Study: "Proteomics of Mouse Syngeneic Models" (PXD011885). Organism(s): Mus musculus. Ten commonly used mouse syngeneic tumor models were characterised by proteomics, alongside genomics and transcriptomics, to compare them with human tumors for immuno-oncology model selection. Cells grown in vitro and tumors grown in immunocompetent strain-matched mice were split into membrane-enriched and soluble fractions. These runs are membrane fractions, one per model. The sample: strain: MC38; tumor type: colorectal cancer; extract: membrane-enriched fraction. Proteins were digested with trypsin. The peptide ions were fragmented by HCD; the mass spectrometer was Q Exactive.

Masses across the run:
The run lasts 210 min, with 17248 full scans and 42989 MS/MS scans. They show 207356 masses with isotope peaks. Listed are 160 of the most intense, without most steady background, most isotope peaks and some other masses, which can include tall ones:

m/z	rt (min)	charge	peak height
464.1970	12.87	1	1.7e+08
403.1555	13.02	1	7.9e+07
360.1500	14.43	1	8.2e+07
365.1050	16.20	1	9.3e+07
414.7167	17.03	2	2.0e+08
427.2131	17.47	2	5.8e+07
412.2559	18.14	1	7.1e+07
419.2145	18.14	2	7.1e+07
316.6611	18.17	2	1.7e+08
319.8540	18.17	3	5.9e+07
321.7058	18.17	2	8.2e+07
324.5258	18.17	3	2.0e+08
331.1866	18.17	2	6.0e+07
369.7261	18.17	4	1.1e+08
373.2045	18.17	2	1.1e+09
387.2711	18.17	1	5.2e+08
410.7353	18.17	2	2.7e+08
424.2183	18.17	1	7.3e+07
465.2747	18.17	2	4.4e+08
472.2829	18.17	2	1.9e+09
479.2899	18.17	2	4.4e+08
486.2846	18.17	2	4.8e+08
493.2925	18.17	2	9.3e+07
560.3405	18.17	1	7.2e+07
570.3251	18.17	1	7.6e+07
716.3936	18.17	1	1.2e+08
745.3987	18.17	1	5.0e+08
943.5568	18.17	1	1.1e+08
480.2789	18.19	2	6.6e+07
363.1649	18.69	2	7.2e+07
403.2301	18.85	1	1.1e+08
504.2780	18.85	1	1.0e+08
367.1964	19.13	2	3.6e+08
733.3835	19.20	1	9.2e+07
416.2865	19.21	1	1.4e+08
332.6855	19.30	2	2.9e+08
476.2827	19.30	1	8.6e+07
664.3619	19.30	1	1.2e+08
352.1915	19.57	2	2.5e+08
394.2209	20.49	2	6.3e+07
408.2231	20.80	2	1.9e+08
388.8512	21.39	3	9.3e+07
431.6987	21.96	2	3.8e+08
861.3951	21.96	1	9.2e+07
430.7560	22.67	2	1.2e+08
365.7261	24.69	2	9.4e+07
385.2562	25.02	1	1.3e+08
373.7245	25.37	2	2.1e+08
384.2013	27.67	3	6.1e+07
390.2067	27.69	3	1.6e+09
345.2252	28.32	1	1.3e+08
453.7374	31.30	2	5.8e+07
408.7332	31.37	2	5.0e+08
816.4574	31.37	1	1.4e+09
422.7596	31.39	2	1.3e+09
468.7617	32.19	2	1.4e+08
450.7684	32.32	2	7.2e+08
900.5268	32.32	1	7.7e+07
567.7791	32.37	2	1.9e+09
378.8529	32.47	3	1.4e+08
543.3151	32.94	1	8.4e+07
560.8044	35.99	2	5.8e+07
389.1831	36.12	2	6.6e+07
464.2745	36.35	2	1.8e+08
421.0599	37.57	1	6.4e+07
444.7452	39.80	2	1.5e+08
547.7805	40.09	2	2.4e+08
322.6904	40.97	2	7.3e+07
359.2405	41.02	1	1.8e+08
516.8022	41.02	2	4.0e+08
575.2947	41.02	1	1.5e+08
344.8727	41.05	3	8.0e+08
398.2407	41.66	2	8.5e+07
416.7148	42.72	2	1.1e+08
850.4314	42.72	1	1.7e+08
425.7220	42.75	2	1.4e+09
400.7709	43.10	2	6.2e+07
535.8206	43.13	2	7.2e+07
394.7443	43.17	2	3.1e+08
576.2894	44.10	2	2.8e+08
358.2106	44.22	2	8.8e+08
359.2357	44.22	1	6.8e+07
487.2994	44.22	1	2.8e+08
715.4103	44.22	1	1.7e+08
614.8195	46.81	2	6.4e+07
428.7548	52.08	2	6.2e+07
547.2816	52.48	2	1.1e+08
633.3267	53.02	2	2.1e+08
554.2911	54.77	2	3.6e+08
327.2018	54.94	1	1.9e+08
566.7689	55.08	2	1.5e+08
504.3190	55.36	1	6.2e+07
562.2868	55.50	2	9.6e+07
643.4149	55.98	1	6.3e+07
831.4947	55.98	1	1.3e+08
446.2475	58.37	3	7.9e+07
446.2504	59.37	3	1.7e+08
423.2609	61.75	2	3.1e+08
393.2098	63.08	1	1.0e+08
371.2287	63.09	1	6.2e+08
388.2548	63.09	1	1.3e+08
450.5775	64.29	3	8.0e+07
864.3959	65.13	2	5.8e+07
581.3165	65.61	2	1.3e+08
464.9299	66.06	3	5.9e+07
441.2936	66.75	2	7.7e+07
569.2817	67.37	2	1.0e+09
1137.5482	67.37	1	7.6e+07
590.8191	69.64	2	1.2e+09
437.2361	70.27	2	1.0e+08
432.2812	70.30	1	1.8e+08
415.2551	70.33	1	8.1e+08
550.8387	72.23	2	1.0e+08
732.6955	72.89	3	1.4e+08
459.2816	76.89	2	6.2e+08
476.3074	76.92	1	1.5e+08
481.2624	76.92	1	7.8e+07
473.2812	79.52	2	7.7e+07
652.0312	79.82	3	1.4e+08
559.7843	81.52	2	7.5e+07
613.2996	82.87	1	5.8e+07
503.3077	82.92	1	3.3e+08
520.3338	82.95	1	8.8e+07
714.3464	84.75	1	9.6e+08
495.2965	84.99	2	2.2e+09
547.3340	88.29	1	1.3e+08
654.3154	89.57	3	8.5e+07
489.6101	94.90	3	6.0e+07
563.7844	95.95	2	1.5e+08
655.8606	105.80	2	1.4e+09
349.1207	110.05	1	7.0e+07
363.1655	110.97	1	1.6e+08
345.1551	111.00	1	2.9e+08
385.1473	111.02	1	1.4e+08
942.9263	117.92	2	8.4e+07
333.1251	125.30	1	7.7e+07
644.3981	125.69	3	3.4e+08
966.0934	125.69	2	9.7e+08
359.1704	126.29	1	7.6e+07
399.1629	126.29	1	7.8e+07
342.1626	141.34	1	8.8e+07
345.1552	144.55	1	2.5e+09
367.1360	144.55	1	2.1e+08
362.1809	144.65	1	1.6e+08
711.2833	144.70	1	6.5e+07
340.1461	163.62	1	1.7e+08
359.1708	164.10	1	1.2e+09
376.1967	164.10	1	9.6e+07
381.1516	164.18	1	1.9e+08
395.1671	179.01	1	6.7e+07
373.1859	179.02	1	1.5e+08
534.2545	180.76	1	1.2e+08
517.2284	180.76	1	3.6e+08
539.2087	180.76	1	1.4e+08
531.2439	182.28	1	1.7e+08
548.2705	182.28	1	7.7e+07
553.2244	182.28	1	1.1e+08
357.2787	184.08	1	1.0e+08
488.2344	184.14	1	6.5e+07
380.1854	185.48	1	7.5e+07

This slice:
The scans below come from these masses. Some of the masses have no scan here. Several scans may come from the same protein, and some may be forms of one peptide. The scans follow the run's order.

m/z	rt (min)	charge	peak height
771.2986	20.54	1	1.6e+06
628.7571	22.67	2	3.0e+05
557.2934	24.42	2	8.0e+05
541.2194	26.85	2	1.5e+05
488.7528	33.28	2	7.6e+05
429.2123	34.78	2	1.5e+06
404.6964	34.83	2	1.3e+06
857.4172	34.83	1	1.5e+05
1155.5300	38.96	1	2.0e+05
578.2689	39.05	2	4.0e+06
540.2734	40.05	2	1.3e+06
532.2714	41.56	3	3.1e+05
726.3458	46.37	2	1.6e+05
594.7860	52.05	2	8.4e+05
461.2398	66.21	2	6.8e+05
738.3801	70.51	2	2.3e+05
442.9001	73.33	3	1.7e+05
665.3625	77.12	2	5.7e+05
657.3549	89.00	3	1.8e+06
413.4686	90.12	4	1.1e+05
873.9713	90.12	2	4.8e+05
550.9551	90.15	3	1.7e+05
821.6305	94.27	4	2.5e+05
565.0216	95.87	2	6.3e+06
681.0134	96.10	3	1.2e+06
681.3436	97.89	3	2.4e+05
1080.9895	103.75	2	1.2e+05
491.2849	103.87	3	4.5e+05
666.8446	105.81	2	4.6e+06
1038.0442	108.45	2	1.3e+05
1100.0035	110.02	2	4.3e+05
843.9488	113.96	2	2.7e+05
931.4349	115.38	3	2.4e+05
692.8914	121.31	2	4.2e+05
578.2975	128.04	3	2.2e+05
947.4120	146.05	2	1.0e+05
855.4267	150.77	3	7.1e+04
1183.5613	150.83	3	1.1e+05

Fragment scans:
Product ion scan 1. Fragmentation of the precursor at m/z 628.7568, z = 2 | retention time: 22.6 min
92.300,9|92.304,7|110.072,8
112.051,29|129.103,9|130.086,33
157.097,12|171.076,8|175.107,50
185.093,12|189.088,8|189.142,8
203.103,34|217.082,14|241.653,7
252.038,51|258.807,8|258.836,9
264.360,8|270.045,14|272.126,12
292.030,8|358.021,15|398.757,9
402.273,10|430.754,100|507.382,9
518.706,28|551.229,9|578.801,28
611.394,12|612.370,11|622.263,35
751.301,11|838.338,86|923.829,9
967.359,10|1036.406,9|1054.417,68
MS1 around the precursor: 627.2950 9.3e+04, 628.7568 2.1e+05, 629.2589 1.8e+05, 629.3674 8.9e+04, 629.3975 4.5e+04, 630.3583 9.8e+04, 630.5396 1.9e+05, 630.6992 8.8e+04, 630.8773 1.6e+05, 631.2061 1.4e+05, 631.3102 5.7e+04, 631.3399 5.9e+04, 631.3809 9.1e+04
Peptide: TTSESEAC[Carbamidomethyl]ESR (0.99)
Source protein: Nucleolar MIF4G domain-containing protein 1 (Nom1, Q3UFM5)
Marked peaks: 171.076 -> internal-TS-H2O, 175.107 -> a2, 185.093 -> b2-H2O, 189.088 -> internal-TS, 203.103 -> b2, 217.082 -> internal-SE, 272.126 -> b3-H2O, 518.706 -> y9-H2O^2+, 551.229 -> y4, 622.263 -> y5, 751.301 -> y6, 838.338 -> y7, 1036.406 -> y9-H2O, 1054.417 -> y9

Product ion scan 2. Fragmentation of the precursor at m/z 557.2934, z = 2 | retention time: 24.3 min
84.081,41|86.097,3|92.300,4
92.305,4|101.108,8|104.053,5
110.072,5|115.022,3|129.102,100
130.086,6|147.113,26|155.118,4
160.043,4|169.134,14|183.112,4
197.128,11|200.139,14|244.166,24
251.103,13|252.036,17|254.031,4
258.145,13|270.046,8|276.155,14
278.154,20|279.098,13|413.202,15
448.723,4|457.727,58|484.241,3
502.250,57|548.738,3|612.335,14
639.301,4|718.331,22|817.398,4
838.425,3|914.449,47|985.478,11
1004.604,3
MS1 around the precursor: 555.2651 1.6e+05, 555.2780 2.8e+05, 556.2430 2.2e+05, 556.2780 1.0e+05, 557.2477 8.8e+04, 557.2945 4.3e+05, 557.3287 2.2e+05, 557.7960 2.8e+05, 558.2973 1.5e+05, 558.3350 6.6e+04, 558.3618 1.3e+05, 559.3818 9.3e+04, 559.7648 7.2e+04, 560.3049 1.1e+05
Peptide: KAPVTDPEEK (0.99)
Source protein: Sister chromatid cohesion protein PDS5 homolog B (Pds5b, Q4VA53)
Marked peaks: 84.081 -> imm K-NH3, 101.108 -> a1, 129.102 -> y1-H2O, 130.086 -> y1-NH3, 147.113 -> y1, 169.134 -> internal-PV-CO, 183.112 -> b2-NH3, 197.128 -> internal-PV, 200.139 -> b2, 258.145 -> y2-H2O, 276.155 -> y2, 413.202 -> internal-PVTD, 448.723 -> y8-H2O^2+, 457.727 -> y8^2+, 484.241 -> b9^2+, 502.250 -> y4, 612.335 -> b6, 639.301 -> internal-PVTDPE, 718.331 -> y6, 817.398 -> y7, 838.425 -> b8, 914.449 -> y8, 985.478 -> y9

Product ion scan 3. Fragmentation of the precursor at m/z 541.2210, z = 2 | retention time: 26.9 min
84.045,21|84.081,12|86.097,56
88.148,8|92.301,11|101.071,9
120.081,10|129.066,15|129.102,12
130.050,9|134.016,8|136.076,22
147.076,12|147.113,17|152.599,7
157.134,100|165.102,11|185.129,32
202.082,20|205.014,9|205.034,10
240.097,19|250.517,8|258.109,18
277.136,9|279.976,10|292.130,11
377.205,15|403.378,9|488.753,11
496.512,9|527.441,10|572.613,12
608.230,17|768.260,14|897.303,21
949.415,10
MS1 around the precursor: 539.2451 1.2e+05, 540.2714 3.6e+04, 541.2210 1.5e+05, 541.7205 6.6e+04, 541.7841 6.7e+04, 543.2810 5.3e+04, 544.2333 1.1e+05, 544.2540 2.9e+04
Peptide: AIEC[Carbamidomethyl]DEC[Carbamidomethyl]GK (0.98)
Source protein: Zinc finger X-chromosomal protein (Zfx, P17012)
Marked peaks: 84.045 -> imm E-H2O, 84.081 -> imm K-NH3, 86.097 -> imm L/I, 129.102 -> y1-H2O, 147.113 -> y1, 157.134 -> a2, 185.129 -> b2, 608.230 -> y5, 768.260 -> y6, 897.303 -> y7

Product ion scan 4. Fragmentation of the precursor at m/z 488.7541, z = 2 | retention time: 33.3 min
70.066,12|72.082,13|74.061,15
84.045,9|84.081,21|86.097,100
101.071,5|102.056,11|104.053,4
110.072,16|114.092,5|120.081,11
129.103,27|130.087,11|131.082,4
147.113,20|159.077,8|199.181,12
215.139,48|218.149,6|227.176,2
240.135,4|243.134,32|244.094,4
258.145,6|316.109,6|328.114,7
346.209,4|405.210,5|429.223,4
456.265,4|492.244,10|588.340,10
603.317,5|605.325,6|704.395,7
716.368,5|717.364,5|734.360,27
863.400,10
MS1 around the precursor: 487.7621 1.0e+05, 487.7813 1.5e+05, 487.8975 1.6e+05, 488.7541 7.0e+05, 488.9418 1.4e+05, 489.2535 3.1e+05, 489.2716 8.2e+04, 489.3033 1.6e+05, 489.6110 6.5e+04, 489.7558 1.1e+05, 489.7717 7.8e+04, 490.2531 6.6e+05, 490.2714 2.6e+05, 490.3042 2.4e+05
Peptide: LEELSSGNK (0.99)
Source protein: a variant or close relative of CCAAT/enhancer-binding protein zeta (Cebpz, P53569)
Marked peaks: 84.045 -> imm E-H2O, 84.081 -> imm K-NH3, 86.097 -> imm L/I, 102.056 -> imm E, 129.103 -> y1-H2O, 130.087 -> y1-NH3, 147.113 -> y1, 215.139 -> a2, 243.134 -> b2, 405.210 -> y4, 492.244 -> y5, 605.325 -> y6, 734.360 -> y7

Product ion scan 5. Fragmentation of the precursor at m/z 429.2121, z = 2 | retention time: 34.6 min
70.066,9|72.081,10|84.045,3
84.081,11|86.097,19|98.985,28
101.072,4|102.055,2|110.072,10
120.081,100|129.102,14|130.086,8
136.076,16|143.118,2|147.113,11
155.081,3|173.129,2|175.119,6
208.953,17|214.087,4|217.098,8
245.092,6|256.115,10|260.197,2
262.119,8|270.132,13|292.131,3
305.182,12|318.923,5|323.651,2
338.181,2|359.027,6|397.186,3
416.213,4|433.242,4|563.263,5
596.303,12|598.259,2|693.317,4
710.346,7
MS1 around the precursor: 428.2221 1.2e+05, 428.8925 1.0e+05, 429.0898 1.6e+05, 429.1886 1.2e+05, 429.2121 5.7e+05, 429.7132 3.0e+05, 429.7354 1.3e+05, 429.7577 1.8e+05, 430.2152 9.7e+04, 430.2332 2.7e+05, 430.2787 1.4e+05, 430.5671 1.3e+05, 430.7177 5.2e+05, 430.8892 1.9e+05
Peptide: FNYQGTK (0.99)
Source protein: BOS complex subunit NCLN (Ncln, Q8VCM8)
Marked peaks: 84.045 -> imm Q-NH3, 84.081 -> imm K-NH3, 101.072 -> imm Q, 120.081 -> imm F, 129.102 -> y1-H2O, 130.086 -> y1-NH3, 136.076 -> imm Y, 147.113 -> y1, 245.092 -> b2-NH3, 262.119 -> b2, 292.131 -> internal-YQ, 305.182 -> y3, 397.186 -> a3, 416.213 -> y4-NH3, 433.242 -> y4, 596.303 -> y5, 693.317 -> y6-NH3, 710.346 -> y6

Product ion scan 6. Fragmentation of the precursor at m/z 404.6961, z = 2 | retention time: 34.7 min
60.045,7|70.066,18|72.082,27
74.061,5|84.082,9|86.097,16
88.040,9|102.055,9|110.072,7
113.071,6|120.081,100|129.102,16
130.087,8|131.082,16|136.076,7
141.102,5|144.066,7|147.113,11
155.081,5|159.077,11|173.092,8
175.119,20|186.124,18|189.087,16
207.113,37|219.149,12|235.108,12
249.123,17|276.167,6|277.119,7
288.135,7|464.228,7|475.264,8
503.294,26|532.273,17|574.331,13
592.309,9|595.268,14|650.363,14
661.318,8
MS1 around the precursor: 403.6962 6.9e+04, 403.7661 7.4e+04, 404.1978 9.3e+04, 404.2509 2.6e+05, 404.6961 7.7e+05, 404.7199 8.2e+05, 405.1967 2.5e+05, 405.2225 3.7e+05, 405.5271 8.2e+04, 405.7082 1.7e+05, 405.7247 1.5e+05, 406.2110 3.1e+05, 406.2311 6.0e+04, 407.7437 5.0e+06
Peptide: DTGPSGFK (0.90)
Source protein: Solute carrier family 12 member 7 (Slc12a7, Q9WVL3)
Marked peaks: 60.045 -> imm S, 70.066 -> imm P, 74.061 -> imm T, 84.082 -> imm K-NH3, 88.040 -> a1, 120.081 -> imm F, 129.102 -> y1-H2O, 130.087 -> y1-NH3, 147.113 -> y1, 189.087 -> a2, 592.309 -> y6

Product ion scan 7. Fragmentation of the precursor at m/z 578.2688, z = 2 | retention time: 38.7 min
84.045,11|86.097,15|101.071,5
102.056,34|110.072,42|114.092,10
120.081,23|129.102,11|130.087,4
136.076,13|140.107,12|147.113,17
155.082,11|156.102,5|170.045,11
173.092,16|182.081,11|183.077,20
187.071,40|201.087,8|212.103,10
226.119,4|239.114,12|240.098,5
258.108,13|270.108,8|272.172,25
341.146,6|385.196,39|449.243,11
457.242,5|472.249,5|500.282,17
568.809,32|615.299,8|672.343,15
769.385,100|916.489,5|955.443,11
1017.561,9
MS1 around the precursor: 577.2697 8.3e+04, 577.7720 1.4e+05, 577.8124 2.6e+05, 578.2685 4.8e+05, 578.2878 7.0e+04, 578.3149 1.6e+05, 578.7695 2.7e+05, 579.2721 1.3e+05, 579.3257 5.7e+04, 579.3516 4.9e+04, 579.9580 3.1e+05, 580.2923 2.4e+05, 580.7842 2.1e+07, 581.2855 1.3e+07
Peptide: EAGEPGDVEPR (0.99)
Source protein: Ras GTPase-activating protein-binding protein 1 (G3bp1, P97855)
Marked peaks: 84.045 -> imm E-H2O, 102.056 -> a1, 155.082 -> internal-PG, 173.092 -> a2, 183.077 -> b2-H2O, 187.071 -> internal-GE, 201.087 -> b2, 240.098 -> b3-H2O, 258.108 -> b3, 270.108 -> internal-PGD, 272.172 -> y2, 341.146 -> internal-GEPG, 385.196 -> y7^2+, 500.282 -> y4, 769.385 -> y7, 955.443 -> y9

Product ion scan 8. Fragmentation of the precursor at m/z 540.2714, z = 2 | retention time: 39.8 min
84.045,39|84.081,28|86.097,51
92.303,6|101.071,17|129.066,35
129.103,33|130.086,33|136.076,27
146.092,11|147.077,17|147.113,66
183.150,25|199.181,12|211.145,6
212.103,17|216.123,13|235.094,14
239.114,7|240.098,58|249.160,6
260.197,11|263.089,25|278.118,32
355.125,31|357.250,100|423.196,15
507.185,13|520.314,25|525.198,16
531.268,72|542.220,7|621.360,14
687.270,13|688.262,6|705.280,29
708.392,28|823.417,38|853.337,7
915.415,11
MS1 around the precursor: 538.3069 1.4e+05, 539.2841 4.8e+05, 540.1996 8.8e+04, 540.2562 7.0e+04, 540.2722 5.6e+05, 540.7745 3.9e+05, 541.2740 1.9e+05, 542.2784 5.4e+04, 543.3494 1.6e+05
Peptide: QQDSTYPIK (0.99)
Source protein: Dolichyl-diphosphooligosaccharide--protein glycosyltransferase subunit STT3A (Stt3a, P46978)
Marked peaks: 84.045 -> imm Q-NH3, 84.081 -> imm K-NH3, 86.097 -> imm L/I, 101.071 -> a1, 129.103 -> y1-H2O, 130.086 -> y1-NH3, 136.076 -> imm Y, 147.113 -> y1, 183.150 -> internal-PI-CO, 211.145 -> internal-PI, 239.114 -> b2-H2O, 240.098 -> b2-NH3, 260.197 -> y2, 355.125 -> b3-NH3, 357.250 -> y3, 520.314 -> y4, 531.268 -> prec-H2O^2+, 542.220 -> b5-H2O, 621.360 -> y5, 705.280 -> b6-H2O, 708.392 -> y6, 823.417 -> y7, 915.415 -> b8-H2O

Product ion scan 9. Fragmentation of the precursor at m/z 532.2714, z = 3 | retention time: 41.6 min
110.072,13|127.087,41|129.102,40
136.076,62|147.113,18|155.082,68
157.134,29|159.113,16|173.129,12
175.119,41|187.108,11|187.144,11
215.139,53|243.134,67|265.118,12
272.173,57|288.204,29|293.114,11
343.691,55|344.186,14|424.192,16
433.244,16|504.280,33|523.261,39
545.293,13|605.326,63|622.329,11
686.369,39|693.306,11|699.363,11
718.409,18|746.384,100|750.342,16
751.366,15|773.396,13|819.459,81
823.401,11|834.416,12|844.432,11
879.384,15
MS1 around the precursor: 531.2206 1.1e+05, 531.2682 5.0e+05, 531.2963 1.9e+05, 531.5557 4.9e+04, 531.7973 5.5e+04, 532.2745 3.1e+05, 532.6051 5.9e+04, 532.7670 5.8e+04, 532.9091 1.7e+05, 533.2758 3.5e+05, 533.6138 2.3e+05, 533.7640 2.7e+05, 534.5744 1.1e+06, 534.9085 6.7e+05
Peptide: HTNAVVEAQNQDLR (0.99)
Source protein: Centromere-associated protein E (Cenpe, Q6RT24)
Marked peaks: 110.072 -> imm H, 175.119 -> y1, 288.204 -> y2, 424.192 -> b4, 523.261 -> b5, 622.329 -> b6, 751.366 -> b7, 773.396 -> y6, 844.432 -> y7

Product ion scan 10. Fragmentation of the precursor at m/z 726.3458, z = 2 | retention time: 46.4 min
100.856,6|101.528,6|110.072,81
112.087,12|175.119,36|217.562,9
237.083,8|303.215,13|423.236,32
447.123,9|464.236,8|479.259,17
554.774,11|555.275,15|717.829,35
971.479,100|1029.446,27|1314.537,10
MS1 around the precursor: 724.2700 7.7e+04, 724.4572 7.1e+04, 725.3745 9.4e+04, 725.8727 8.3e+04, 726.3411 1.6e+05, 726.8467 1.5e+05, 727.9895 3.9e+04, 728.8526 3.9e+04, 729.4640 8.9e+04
Peptide: no peptide assigned

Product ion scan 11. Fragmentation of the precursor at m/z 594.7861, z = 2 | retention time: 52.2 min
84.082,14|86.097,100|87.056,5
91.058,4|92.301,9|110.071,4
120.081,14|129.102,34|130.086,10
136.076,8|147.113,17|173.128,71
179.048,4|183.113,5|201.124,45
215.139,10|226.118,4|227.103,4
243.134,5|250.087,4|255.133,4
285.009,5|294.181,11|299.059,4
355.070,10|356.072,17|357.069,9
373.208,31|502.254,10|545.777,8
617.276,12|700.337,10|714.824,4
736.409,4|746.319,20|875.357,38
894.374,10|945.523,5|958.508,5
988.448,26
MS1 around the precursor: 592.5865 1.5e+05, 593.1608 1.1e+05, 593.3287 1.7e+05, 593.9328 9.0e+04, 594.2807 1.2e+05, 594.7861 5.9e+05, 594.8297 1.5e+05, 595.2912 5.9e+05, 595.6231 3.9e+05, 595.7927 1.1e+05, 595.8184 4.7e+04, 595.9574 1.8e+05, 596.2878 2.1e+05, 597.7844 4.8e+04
Peptide: SLIEEDEPEK (0.99)
Source protein: CCAAT/enhancer-binding protein zeta (Cebpz, P53569)
Marked peaks: 84.082 -> imm K-NH3, 86.097 -> imm L/I, 129.102 -> y1-H2O, 130.086 -> y1-NH3, 147.113 -> y1, 173.128 -> a2, 183.113 -> b2-H2O, 201.124 -> b2, 215.139 -> internal-IE-CO, 227.103 -> internal-EP, 243.134 -> internal-IE, 373.208 -> y3, 502.254 -> y4, 617.276 -> y5, 746.319 -> y6, 875.357 -> y7, 988.448 -> y8

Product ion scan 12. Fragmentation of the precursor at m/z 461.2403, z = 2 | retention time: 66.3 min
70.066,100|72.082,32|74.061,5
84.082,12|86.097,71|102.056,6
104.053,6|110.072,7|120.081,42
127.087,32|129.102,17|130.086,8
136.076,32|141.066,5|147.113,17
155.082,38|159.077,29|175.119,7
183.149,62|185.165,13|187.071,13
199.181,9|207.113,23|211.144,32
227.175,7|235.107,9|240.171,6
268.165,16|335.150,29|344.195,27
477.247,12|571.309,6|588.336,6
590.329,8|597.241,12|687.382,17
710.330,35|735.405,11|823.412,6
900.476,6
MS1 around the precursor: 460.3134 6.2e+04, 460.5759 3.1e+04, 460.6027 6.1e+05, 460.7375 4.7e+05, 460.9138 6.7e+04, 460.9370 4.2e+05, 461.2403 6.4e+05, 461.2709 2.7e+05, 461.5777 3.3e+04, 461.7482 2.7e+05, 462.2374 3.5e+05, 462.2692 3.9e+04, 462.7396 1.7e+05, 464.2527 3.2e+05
Peptide: DAFQALEK (0.70) or another sequence or form (0.30)
Source protein: Twinfilin-1 (Twf1, Q91YR1), if the peptide is right
Marked peaks: 84.082 -> imm K-NH3, 86.097 -> imm L/I, 102.056 -> imm E, 120.081 -> imm F, 129.102 -> y1-H2O, 130.086 -> y1-NH3, 147.113 -> y1, 159.077 -> a2, 187.071 -> b2, 571.309 -> y5-NH3, 588.336 -> y5, 735.405 -> y6

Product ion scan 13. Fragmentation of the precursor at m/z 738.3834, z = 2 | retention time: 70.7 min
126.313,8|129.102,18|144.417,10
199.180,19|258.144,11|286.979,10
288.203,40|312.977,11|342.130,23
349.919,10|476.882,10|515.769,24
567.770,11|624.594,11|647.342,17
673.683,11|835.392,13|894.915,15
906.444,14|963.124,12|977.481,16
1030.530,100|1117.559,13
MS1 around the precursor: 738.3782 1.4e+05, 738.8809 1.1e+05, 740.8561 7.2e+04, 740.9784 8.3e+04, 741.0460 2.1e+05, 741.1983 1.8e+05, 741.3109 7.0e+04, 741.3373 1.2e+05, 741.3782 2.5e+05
Peptide: VASTSPGTQPFDIR (0.90)
Source protein: E3 ubiquitin-protein ligase TM129 (Tmem129, Q8K304)
Marked peaks: 258.144 -> b3, 288.203 -> y2, 515.769 -> y9^2+, 1030.530 -> y9, 1117.559 -> y10

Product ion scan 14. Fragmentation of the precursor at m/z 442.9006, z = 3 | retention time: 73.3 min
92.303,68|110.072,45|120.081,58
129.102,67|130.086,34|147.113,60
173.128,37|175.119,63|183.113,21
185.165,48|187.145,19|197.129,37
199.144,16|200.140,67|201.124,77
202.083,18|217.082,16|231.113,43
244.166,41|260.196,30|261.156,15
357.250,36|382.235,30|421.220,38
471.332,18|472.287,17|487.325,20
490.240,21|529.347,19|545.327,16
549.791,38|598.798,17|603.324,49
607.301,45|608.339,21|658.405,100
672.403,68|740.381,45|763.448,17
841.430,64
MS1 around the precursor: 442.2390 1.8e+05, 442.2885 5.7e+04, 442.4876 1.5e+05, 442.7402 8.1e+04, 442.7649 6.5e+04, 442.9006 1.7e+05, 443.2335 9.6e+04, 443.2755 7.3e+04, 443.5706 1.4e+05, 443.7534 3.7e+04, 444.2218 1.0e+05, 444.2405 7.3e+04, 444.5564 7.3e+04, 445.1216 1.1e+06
Peptide: IDGTVTHLWER (0.99)
Source protein: DNA excision repair protein ERCC-6-like (Ercc6l, Q8BHK9)
Marked peaks: 110.072 -> imm H, 175.119 -> y1, 201.124 -> a2, 421.220 -> y6^2+, 490.240 -> y3, 549.791 -> y9^2+, 603.324 -> y4, 607.301 -> y10^2+, 740.381 -> y5, 841.430 -> y6

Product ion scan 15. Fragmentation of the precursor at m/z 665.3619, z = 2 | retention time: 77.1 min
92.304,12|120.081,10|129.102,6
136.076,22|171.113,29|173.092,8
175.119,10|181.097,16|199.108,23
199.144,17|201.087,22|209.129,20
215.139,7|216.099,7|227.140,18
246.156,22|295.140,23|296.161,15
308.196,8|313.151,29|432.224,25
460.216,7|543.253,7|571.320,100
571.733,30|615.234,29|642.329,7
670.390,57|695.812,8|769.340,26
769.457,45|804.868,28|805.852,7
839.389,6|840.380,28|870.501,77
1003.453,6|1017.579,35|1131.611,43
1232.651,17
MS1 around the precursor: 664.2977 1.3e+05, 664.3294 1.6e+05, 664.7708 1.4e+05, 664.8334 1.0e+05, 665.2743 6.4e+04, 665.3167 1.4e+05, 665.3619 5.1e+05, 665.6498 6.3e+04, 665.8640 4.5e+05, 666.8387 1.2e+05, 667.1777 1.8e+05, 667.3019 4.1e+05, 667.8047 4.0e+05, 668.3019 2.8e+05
Peptide: PTNFTVVPVEAR (0.99)
Source protein: Solute carrier family 12 member 7 (Slc12a7, Q9WVL3)
Marked peaks: 120.081 -> imm F, 171.113 -> a2, 173.092 -> internal-EA-CO, 175.119 -> y1, 181.097 -> b2-H2O, 199.108 -> b2, 199.144 -> internal-VV, 201.087 -> internal-EA, 216.099 -> internal-TN, 246.156 -> y2, 295.140 -> b3-H2O, 313.151 -> b3, 432.224 -> a4, 460.216 -> b4, 543.253 -> b5-H2O, 571.320 -> y5, 642.329 -> b6-H2O, 670.390 -> y6, 769.457 -> y7, 870.501 -> y8, 1017.579 -> y9, 1131.611 -> y10, 1232.651 -> y11

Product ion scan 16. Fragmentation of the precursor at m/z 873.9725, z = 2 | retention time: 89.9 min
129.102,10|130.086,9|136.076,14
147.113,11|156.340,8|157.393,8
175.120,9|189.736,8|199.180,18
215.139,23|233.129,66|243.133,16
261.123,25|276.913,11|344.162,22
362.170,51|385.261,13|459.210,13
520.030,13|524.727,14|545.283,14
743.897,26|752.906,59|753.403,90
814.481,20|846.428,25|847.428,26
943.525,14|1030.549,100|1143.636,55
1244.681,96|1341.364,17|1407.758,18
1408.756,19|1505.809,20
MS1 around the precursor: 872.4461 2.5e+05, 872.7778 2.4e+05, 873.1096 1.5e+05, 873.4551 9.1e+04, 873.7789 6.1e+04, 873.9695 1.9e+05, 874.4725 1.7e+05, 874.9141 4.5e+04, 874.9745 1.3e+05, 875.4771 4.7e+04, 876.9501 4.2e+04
Peptide: LEPYTLSEQQANLIK (0.99)
Source protein: E3 ubiquitin-protein ligase UHRF1 (Uhrf1, Q8VDF2)
Marked peaks: 129.102 -> y1-H2O, 130.086 -> y1-NH3, 136.076 -> imm Y, 147.113 -> y1, 215.139 -> a2, 233.129 -> internal-PY-CO, 243.133 -> b2, 261.123 -> internal-PY, 344.162 -> internal-PYT-H2O, 362.170 -> internal-PYT, 743.897 -> y13-H2O^2+, 752.906 -> y13^2+, 753.403 -> y13^2+ 13C, 814.481 -> y7, 943.525 -> y8, 1030.549 -> y9, 1143.636 -> y10, 1244.681 -> y11, 1407.758 -> y12, 1408.756 -> y12 13C

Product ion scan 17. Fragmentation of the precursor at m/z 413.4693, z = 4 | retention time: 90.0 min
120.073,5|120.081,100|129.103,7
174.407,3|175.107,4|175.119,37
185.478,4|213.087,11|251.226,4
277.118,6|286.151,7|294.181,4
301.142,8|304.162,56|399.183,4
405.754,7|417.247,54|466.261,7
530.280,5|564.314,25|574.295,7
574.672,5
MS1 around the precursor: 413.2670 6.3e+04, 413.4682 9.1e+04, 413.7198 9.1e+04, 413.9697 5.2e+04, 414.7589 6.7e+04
Peptide: KDKQPDVFEFLER (0.90)
Source protein: CCAAT/enhancer-binding protein zeta (Cebpz, P53569)
Marked peaks: 120.081 -> imm F, 175.119 -> y1, 213.087 -> internal-PD, 277.118 -> internal-FE, 286.151 -> y2-H2O, 304.162 -> y2, 417.247 -> y3, 564.314 -> y4

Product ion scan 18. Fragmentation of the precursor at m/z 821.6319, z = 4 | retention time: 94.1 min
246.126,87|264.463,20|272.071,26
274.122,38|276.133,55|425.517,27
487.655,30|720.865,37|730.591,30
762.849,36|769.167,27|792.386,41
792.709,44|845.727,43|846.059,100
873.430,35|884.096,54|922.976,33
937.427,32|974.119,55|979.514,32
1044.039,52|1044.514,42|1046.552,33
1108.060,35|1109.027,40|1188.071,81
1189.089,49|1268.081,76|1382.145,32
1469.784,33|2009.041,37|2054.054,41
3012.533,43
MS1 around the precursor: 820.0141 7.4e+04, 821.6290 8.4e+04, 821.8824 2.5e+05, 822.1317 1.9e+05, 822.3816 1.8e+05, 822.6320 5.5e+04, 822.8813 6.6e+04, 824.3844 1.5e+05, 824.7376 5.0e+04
Peptide: EAFQC[Carbamidomethyl]IC[Carbamidomethyl]C[Carbamidomethyl]QELVFRPVTTVC[Carbamidomethyl]QHNVC[Carbamidomethyl]K (0.90)
Source protein: E3 ubiquitin-protein ligase UHRF1 (Uhrf1, Q8VDF2)
Marked peaks: 792.386 -> y19^3+, 845.727 -> y20^3+, 846.059 -> y20^3+ 13C, 873.430 -> y14^2+, 922.976 -> y15^2+, 979.514 -> y16^2+, 1044.039 -> y17^2+, 1108.060 -> y18^2+, 1188.071 -> y19^2+, 1268.081 -> y20^2+

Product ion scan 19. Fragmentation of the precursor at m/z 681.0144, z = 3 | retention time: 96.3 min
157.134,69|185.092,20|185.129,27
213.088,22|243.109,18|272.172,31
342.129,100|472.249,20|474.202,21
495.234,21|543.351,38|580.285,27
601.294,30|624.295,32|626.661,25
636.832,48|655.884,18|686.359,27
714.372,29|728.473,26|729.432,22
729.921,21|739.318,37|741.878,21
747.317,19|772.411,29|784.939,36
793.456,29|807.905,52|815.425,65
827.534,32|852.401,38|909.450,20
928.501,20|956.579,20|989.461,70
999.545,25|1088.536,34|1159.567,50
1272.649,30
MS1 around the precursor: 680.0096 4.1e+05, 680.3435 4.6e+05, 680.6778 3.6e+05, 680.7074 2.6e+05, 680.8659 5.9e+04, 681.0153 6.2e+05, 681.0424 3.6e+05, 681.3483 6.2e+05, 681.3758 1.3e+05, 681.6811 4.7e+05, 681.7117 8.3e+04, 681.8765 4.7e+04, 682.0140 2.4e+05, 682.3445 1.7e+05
Peptide: ALNQDQVIAVHIDNGFMR (0.99)
Source protein: GMP synthase [glutamine-hydrolyzing] (Gmps, Q3THK7)
Marked peaks: 157.134 -> a2, 185.129 -> b2, 243.109 -> internal-NQ, 495.234 -> y8^2+, 580.285 -> y10^2+, 624.295 -> y5, 636.832 -> y11^2+, 686.359 -> y12^2+, 739.318 -> y6, 741.878 -> y13-NH3^2+, 807.905 -> y14^2+, 852.401 -> y7, 989.461 -> y8, 1088.536 -> y9, 1159.567 -> y10, 1272.649 -> y11

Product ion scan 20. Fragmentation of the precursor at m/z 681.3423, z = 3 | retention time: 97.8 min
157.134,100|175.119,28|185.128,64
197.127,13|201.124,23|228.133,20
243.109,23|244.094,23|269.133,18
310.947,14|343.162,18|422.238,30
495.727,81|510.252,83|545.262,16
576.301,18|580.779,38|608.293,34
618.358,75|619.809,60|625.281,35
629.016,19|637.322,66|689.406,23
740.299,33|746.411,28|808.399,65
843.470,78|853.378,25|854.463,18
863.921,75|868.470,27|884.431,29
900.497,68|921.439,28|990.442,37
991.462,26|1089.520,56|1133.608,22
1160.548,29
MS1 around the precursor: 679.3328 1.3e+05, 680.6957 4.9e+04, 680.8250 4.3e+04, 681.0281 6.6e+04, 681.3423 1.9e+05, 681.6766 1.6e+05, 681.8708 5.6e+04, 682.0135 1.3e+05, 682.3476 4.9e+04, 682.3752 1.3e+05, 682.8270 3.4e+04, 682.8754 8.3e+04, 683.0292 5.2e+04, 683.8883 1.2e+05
Relative to scan 19, the neutral mass is about 0.98 Da heavier. Shared peaks include that scan's b2. Moved by the same mass, divided by the ion's charge: that scan's y5 to 625.281, y6 to 740.299, y7 to 853.378, y8 to 990.442, y8^2+ to 495.727.
Peptide: ALNQDQVIAVHIDN[Deamidated]GFMR (0.99)
Source protein: GMP synthase [glutamine-hydrolyzing] (Gmps, Q3THK7)
Marked peaks: 157.134 -> a2, 175.119 -> y1, 185.128 -> b2, 228.133 -> internal-LN, 243.109 -> internal-NQ, 244.094 -> internal-QD, 343.162 -> internal-DQV, 495.727 -> y8^2+, 510.252 -> y4, 545.262 -> y9^2+, 580.779 -> y10^2+, 625.281 -> y5, 637.322 -> y11^2+, 740.299 -> y6, 808.399 -> y14^2+, 853.378 -> y7, 863.921 -> y15-NH3^2+, 990.442 -> y8, 1089.520 -> y9, 1160.548 -> y10

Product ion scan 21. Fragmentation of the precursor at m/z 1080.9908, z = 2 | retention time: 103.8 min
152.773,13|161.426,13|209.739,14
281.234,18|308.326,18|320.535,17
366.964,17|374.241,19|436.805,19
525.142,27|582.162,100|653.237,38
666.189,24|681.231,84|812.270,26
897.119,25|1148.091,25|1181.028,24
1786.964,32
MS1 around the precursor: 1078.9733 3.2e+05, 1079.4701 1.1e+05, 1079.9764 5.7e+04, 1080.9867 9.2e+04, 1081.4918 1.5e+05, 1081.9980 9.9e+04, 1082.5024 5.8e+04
Peptide: C[Pyro-carbamidomethyl]EHDGVMTGANGEVSFINIK (0.35) or another sequence or form (0.65)
Source protein: Eukaryotic translation initiation factor 3 subunit D (Eif3d, O70194), if the peptide is right
Marked peaks: 374.241 -> y3, 525.142 -> b4, 582.162 -> b5, 653.237 -> a6, 681.231 -> b6, 812.270 -> b7

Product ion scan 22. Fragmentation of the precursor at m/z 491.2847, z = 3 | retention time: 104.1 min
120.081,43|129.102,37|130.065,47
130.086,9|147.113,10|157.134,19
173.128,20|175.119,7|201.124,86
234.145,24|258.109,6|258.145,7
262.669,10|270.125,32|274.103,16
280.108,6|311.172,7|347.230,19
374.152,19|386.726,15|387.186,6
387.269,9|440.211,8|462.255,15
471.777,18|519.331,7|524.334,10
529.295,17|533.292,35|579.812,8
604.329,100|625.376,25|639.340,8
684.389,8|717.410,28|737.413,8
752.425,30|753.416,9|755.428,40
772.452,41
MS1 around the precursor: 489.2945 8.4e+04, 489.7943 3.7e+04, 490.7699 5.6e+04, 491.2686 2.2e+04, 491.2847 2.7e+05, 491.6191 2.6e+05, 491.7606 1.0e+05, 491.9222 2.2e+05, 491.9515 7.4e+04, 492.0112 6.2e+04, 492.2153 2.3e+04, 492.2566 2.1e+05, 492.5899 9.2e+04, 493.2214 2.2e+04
Peptide: EKEILAAIAADLSK (0.99)
Source protein: Aldehyde dehydrogenase family 3 member A2 (Aldh3a2, P47740)
Marked peaks: 129.102 -> y1-H2O, 130.086 -> y1-NH3, 147.113 -> y1, 234.145 -> y2, 258.109 -> internal-AAD, 258.145 -> b2, 347.230 -> y3, 387.186 -> b3, 462.255 -> y4, 533.292 -> y5, 604.329 -> y6, 684.389 -> b6, 717.410 -> y7, 737.413 -> b7-H2O, 755.428 -> b7

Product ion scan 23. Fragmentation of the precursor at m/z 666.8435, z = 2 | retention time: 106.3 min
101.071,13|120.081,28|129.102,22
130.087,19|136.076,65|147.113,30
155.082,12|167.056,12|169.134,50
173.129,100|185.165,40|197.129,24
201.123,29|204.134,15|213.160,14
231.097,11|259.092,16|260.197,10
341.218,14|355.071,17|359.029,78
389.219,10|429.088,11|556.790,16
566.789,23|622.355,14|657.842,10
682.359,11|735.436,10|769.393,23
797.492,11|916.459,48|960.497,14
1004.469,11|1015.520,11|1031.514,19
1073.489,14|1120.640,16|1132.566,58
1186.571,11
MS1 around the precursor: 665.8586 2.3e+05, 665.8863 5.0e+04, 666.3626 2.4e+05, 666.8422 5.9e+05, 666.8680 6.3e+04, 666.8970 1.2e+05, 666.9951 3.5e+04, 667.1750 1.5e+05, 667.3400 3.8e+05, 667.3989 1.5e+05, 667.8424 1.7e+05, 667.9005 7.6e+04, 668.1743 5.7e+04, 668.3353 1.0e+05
Peptide: YGPVFSFTMVGK (0.90)
Source protein: Lanosterol 14-alpha demethylase (Cyp51a1, Q8K0C4)
Marked peaks: 120.081 -> imm F, 129.102 -> y1-H2O, 130.087 -> y1-NH3, 136.076 -> imm Y, 147.113 -> y1, 204.134 -> y2, 556.790 -> y10^2+, 682.359 -> y6, 769.393 -> y7, 916.459 -> y8, 1015.520 -> y9, 1186.571 -> b11

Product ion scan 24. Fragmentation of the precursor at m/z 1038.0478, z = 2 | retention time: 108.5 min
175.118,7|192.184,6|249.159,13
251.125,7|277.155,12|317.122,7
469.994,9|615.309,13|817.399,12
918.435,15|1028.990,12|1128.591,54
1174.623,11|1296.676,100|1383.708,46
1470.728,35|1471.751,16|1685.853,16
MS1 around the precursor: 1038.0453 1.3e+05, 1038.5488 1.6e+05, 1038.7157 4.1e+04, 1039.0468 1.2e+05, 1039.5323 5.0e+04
Peptide: YLLSQSSPAPLTAAEEELR (0.90)
Source protein: Twinfilin-1 (Twf1, Q91YR1)
Marked peaks: 175.118 -> y1, 249.159 -> a2, 277.155 -> b2, 817.399 -> y7, 918.435 -> y8, 1128.591 -> y10, 1296.676 -> y12, 1383.708 -> y13, 1470.728 -> y14, 1685.853 -> y16

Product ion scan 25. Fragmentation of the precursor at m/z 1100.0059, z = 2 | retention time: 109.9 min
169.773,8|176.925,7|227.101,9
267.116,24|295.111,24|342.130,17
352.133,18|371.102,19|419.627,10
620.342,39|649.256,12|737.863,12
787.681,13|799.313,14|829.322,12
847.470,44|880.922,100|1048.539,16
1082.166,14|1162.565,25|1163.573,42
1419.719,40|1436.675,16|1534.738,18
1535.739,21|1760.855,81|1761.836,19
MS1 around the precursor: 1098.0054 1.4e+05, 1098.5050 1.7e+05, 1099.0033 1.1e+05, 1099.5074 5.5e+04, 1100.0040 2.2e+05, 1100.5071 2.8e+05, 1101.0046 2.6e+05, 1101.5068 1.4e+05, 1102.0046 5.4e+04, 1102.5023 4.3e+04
Peptide: MYGSPEDGSIDEANLSC[Carbamidomethyl]ILK (0.90)
Source protein: Lysophosphatidylcholine acyltransferase 1 (Lpcat1, Q3TFD2)
Marked peaks: 227.101 -> internal-PE, 267.116 -> a2, 295.111 -> b2, 342.130 -> internal-PED, 352.133 -> b3, 620.342 -> y5, 847.470 -> y7, 880.922 -> y16^2+, 1162.565 -> y10, 1419.719 -> y13, 1534.738 -> y14, 1535.739 -> y14 13C, 1760.855 -> y16

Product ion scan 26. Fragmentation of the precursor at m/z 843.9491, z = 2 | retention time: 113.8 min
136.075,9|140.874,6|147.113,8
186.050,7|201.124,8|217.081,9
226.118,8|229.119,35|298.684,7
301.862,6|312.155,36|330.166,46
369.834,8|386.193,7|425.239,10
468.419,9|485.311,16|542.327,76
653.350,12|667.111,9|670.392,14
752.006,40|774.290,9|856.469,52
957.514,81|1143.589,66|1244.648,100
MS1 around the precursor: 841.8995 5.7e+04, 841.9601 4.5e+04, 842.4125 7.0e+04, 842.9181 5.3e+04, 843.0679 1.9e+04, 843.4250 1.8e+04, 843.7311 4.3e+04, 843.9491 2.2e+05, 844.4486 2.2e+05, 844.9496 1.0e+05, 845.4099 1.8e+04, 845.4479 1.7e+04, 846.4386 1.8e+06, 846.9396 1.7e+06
Peptide: LDTITWTWQGPGALK (0.99)
Source protein: Lysophosphatidylcholine acyltransferase 1 (Lpcat1, Q3TFD2)
Marked peaks: 147.113 -> y1, 201.124 -> a2, 217.081 -> internal-DT, 226.118 -> internal-PGA, 229.119 -> b2, 312.155 -> b3-H2O, 330.166 -> b3, 425.239 -> b4-H2O, 485.311 -> y5, 542.327 -> y6, 653.350 -> y7-NH3, 670.392 -> y7, 856.469 -> y8, 957.514 -> y9, 1143.589 -> y10, 1244.648 -> y11

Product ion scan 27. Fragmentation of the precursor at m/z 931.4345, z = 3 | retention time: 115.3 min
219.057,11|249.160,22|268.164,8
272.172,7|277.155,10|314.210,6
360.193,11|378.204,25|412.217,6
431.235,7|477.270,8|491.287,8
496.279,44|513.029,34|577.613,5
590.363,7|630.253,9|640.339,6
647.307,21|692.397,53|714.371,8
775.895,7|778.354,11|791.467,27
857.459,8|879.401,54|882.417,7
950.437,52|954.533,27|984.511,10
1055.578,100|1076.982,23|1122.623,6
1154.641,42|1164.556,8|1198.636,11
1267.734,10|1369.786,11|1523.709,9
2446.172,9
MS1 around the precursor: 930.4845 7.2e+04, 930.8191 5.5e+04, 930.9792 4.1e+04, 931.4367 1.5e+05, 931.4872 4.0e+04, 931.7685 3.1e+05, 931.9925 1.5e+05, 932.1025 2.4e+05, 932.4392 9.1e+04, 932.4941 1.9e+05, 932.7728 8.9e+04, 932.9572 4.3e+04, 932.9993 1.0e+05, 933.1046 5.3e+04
Peptide: GSPGLLDPC[Carbamidomethyl]EKDPFDTLATMTDQQR (0.90)
Source protein: Zinc finger RNA-binding protein (Zfr, O88532)
Marked peaks: 268.164 -> internal-PGL, 412.217 -> b5, 431.235 -> y3, 496.279 -> internal-PGLLD, 630.253 -> internal-PC[Carbamidomethyl]EKD, 640.339 -> b7, 647.307 -> y5, 778.354 -> y6, 879.401 -> y7, 950.437 -> y8, 1076.982 -> y18^2+, 1164.556 -> y10, 1523.709 -> y13

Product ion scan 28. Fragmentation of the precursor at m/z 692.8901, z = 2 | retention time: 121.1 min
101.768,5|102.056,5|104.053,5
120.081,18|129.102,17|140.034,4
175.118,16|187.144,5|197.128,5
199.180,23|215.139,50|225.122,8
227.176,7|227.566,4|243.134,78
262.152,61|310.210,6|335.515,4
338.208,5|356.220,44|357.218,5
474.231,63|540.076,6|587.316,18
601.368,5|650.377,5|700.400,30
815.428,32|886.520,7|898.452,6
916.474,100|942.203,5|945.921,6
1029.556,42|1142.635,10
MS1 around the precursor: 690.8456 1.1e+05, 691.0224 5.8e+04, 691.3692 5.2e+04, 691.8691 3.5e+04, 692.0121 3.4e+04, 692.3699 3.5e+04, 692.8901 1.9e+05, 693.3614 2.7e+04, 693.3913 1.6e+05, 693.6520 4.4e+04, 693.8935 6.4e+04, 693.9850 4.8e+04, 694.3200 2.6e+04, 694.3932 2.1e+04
Peptide: ELLITDLLPDSR (0.99)
Source protein: CCAAT/enhancer-binding protein zeta (Cebpz, P53569)
Marked peaks: 102.056 -> a1, 175.118 -> y1, 199.180 -> internal-LL-CO, 215.139 -> a2, 225.122 -> b2-H2O, 227.176 -> internal-LL, 243.134 -> b2, 262.152 -> y2, 338.208 -> b3-H2O, 356.220 -> b3, 474.231 -> y4, 587.316 -> y5, 700.400 -> y6, 815.428 -> y7, 898.452 -> y8-H2O, 916.474 -> y8, 1029.556 -> y9, 1142.635 -> y10

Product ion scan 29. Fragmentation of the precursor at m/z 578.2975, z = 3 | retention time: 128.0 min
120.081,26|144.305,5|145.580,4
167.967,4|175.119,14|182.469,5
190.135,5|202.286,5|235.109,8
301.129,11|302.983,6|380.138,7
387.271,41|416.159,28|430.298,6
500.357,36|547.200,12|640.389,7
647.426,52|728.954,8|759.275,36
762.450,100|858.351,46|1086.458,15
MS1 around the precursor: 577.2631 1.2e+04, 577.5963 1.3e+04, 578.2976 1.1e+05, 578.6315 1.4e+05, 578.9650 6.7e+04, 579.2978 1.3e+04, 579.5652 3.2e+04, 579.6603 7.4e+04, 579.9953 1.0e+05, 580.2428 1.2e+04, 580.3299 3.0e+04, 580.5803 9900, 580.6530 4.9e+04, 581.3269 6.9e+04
Peptide: YHDMPDVIDFLVLR (0.99)
Source protein: PH-interacting protein (Phip, Q8VDD9) (or a close relative)
Marked peaks: 120.081 -> imm F, 175.119 -> y1, 301.129 -> b2, 380.138 -> b6^2+, 387.271 -> y3, 416.159 -> b3, 500.357 -> y4, 547.200 -> b4, 647.426 -> y5, 759.275 -> b6, 762.450 -> y6, 858.351 -> b7, 1086.458 -> b9

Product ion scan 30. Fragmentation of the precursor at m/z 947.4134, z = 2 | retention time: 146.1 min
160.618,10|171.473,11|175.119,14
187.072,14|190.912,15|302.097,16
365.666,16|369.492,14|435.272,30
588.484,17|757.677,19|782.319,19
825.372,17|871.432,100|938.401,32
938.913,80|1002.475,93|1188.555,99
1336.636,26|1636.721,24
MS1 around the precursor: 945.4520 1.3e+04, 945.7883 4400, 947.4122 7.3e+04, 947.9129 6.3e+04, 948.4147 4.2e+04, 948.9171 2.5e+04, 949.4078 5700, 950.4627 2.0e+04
Peptide: QEDGEFWMSFSDFLR (0.90)
Source protein: Calpain-2 catalytic subunit (Capn2, O08529)
Marked peaks: 175.119 -> y1, 187.072 -> internal-GE, 302.097 -> internal-EDG, 435.272 -> y3, 871.432 -> y7, 938.401 -> prec-H2O^2+, 1002.475 -> y8, 1188.555 -> y9, 1636.721 -> y13

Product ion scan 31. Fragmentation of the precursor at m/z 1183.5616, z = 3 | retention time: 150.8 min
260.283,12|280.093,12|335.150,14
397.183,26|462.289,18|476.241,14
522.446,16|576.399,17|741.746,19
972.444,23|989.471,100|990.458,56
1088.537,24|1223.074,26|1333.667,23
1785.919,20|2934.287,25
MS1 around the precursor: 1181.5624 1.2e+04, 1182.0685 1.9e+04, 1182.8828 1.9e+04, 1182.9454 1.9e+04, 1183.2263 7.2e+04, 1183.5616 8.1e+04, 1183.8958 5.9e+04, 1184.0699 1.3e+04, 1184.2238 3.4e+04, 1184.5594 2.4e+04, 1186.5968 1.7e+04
Peptide: MSPWDMELIPNNAVFPEELGTSVPLTDVEC[Carbamidomethyl]R at M+2 (0.25) or MSPWDMELIPN[Deamidated]NAVFPEELGTSVPLTDVEC[Carbamidomethyl]R at M+1 (0.15) or MSPWDMELIPNN[Deamidated]AVFPEELGTSVPLTDVEC[Carbamidomethyl]R at M+1 (0.15) or another sequence or form (0.45)
The 1 Da shift has two readings: isotope or deamidation.
Source protein: PH-interacting protein (Phip, Q8VDD9), if the peptide is right
Marked peaks, assuming the first: 335.150 -> y2, 397.183 -> internal-PNNA, 972.444 -> y8-NH3, 989.471 -> y8, 1088.537 -> y9, 1333.667 -> y12

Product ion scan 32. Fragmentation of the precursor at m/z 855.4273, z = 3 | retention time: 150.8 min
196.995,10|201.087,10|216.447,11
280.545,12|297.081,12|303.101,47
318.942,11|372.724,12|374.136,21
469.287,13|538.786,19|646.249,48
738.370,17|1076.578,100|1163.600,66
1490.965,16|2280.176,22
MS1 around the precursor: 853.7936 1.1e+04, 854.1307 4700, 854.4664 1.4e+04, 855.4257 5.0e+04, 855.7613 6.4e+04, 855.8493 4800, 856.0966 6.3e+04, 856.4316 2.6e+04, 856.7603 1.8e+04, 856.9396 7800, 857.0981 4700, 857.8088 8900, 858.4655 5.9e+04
Peptide: [Acetyl]-MEASQGLAEVETLSPQLAESYLR (0.90)
Source protein: DNA excision repair protein ERCC-6-like (Ercc6l, Q8BHK9)
Marked peaks: 201.087 -> internal-EA, 303.101 -> b2, 374.136 -> b3, 538.786 -> y9^2+, 646.249 -> b6, 738.370 -> y6, 1076.578 -> y9, 1163.600 -> y10

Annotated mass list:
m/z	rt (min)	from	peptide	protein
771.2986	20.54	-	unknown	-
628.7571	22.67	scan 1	TTSESEAC[Carbamidomethyl]ESR	Nom1
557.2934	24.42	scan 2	KAPVTDPEEK	Pds5b
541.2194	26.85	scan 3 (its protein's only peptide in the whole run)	AIEC[Carbamidomethyl]DEC[Carbamidomethyl]GK	Zfx (rests on one peptide)
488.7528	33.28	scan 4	LEELSSGNK	a variant or close relative of Cebpz
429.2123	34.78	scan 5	FNYQGTK	Ncln
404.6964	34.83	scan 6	DTGPSGFK	Slc12a7
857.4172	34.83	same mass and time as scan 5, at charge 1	FNYQGTK	Ncln
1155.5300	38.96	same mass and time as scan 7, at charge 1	EAGEPGDVEPR	G3bp1
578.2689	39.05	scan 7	EAGEPGDVEPR	G3bp1
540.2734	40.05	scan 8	QQDSTYPIK	Stt3a
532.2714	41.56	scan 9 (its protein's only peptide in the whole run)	HTNAVVEAQNQDLR	Cenpe (rests on one peptide)
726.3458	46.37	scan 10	unknown	-
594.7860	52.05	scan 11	SLIEEDEPEK	Cebpz
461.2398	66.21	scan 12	DAFQALEK (uncertain)	Twf1, if the peptide is right
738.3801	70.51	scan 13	VASTSPGTQPFDIR	Tmem129
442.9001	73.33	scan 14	IDGTVTHLWER	Ercc6l
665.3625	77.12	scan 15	PTNFTVVPVEAR	Slc12a7
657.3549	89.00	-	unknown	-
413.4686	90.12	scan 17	KDKQPDVFEFLER	Cebpz
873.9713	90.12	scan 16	LEPYTLSEQQANLIK	Uhrf1
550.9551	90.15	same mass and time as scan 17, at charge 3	KDKQPDVFEFLER	Cebpz
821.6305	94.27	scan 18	EAFQC[Carbamidomethyl]IC[Carbamidomethyl]C[Carbamidomethyl]QELVFRPVTTVC[Carbamidomethyl]QHNVC[Carbamidomethyl]K	Uhrf1
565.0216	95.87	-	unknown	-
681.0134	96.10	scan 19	ALNQDQVIAVHIDNGFMR	Gmps
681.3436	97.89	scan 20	ALNQDQVIAVHIDN[Deamidated]GFMR	Gmps
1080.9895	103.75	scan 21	C[Pyro-carbamidomethyl]EHDGVMTGANGEVSFINIK (only a guess)	Eif3d, if the peptide is right
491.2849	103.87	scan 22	EKEILAAIAADLSK	Aldh3a2
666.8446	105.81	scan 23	YGPVFSFTMVGK	Cyp51a1
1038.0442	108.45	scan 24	YLLSQSSPAPLTAAEEELR	Twf1
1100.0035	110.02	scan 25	MYGSPEDGSIDEANLSC[Carbamidomethyl]ILK	Lpcat1
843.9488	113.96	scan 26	LDTITWTWQGPGALK	Lpcat1
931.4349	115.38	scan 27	GSPGLLDPC[Carbamidomethyl]EKDPFDTLATMTDQQR	Zfr
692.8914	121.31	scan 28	ELLITDLLPDSR	Cebpz
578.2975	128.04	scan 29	YHDMPDVIDFLVLR	Phip (or a close relative)
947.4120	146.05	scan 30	QEDGEFWMSFSDFLR	Capn2
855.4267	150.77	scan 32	[Acetyl]-MEASQGLAEVETLSPQLAESYLR	Ercc6l
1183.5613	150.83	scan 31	MSPWDMELIPNNAVFPEELGTSVPLTDVEC[Carbamidomethyl]R at M+2 (only a guess)	Phip, if the peptide is right

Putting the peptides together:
- Scans 4, 11, 17 and 28: 4 peptides of CCAAT/enhancer-binding protein zeta (Cebpz, P53569) or of its close relatives.
- Scans 6 and 15: 2 peptides of Solute carrier family 12 member 7 (Slc12a7, Q9WVL3). These scans cover residues 2-13 and 995-1002 of its 1083 residues.
- Scans 14 and 32: 2 peptides of DNA excision repair protein ERCC-6-like (Ercc6l, Q8BHK9). These scans cover residues 1-23 and 509-519 of its 1240 residues.
- Scans 16 and 18: 2 peptides of E3 ubiquitin-protein ligase UHRF1 (Uhrf1, Q8VDF2). These scans cover residues 665-679 and 709-734 of its 782 residues.
- Scans 25 and 26: 2 peptides of Lysophosphatidylcholine acyltransferase 1 (Lpcat1, Q3TFD2). These scans cover residues 242-256 and 427-446 of its 534 residues.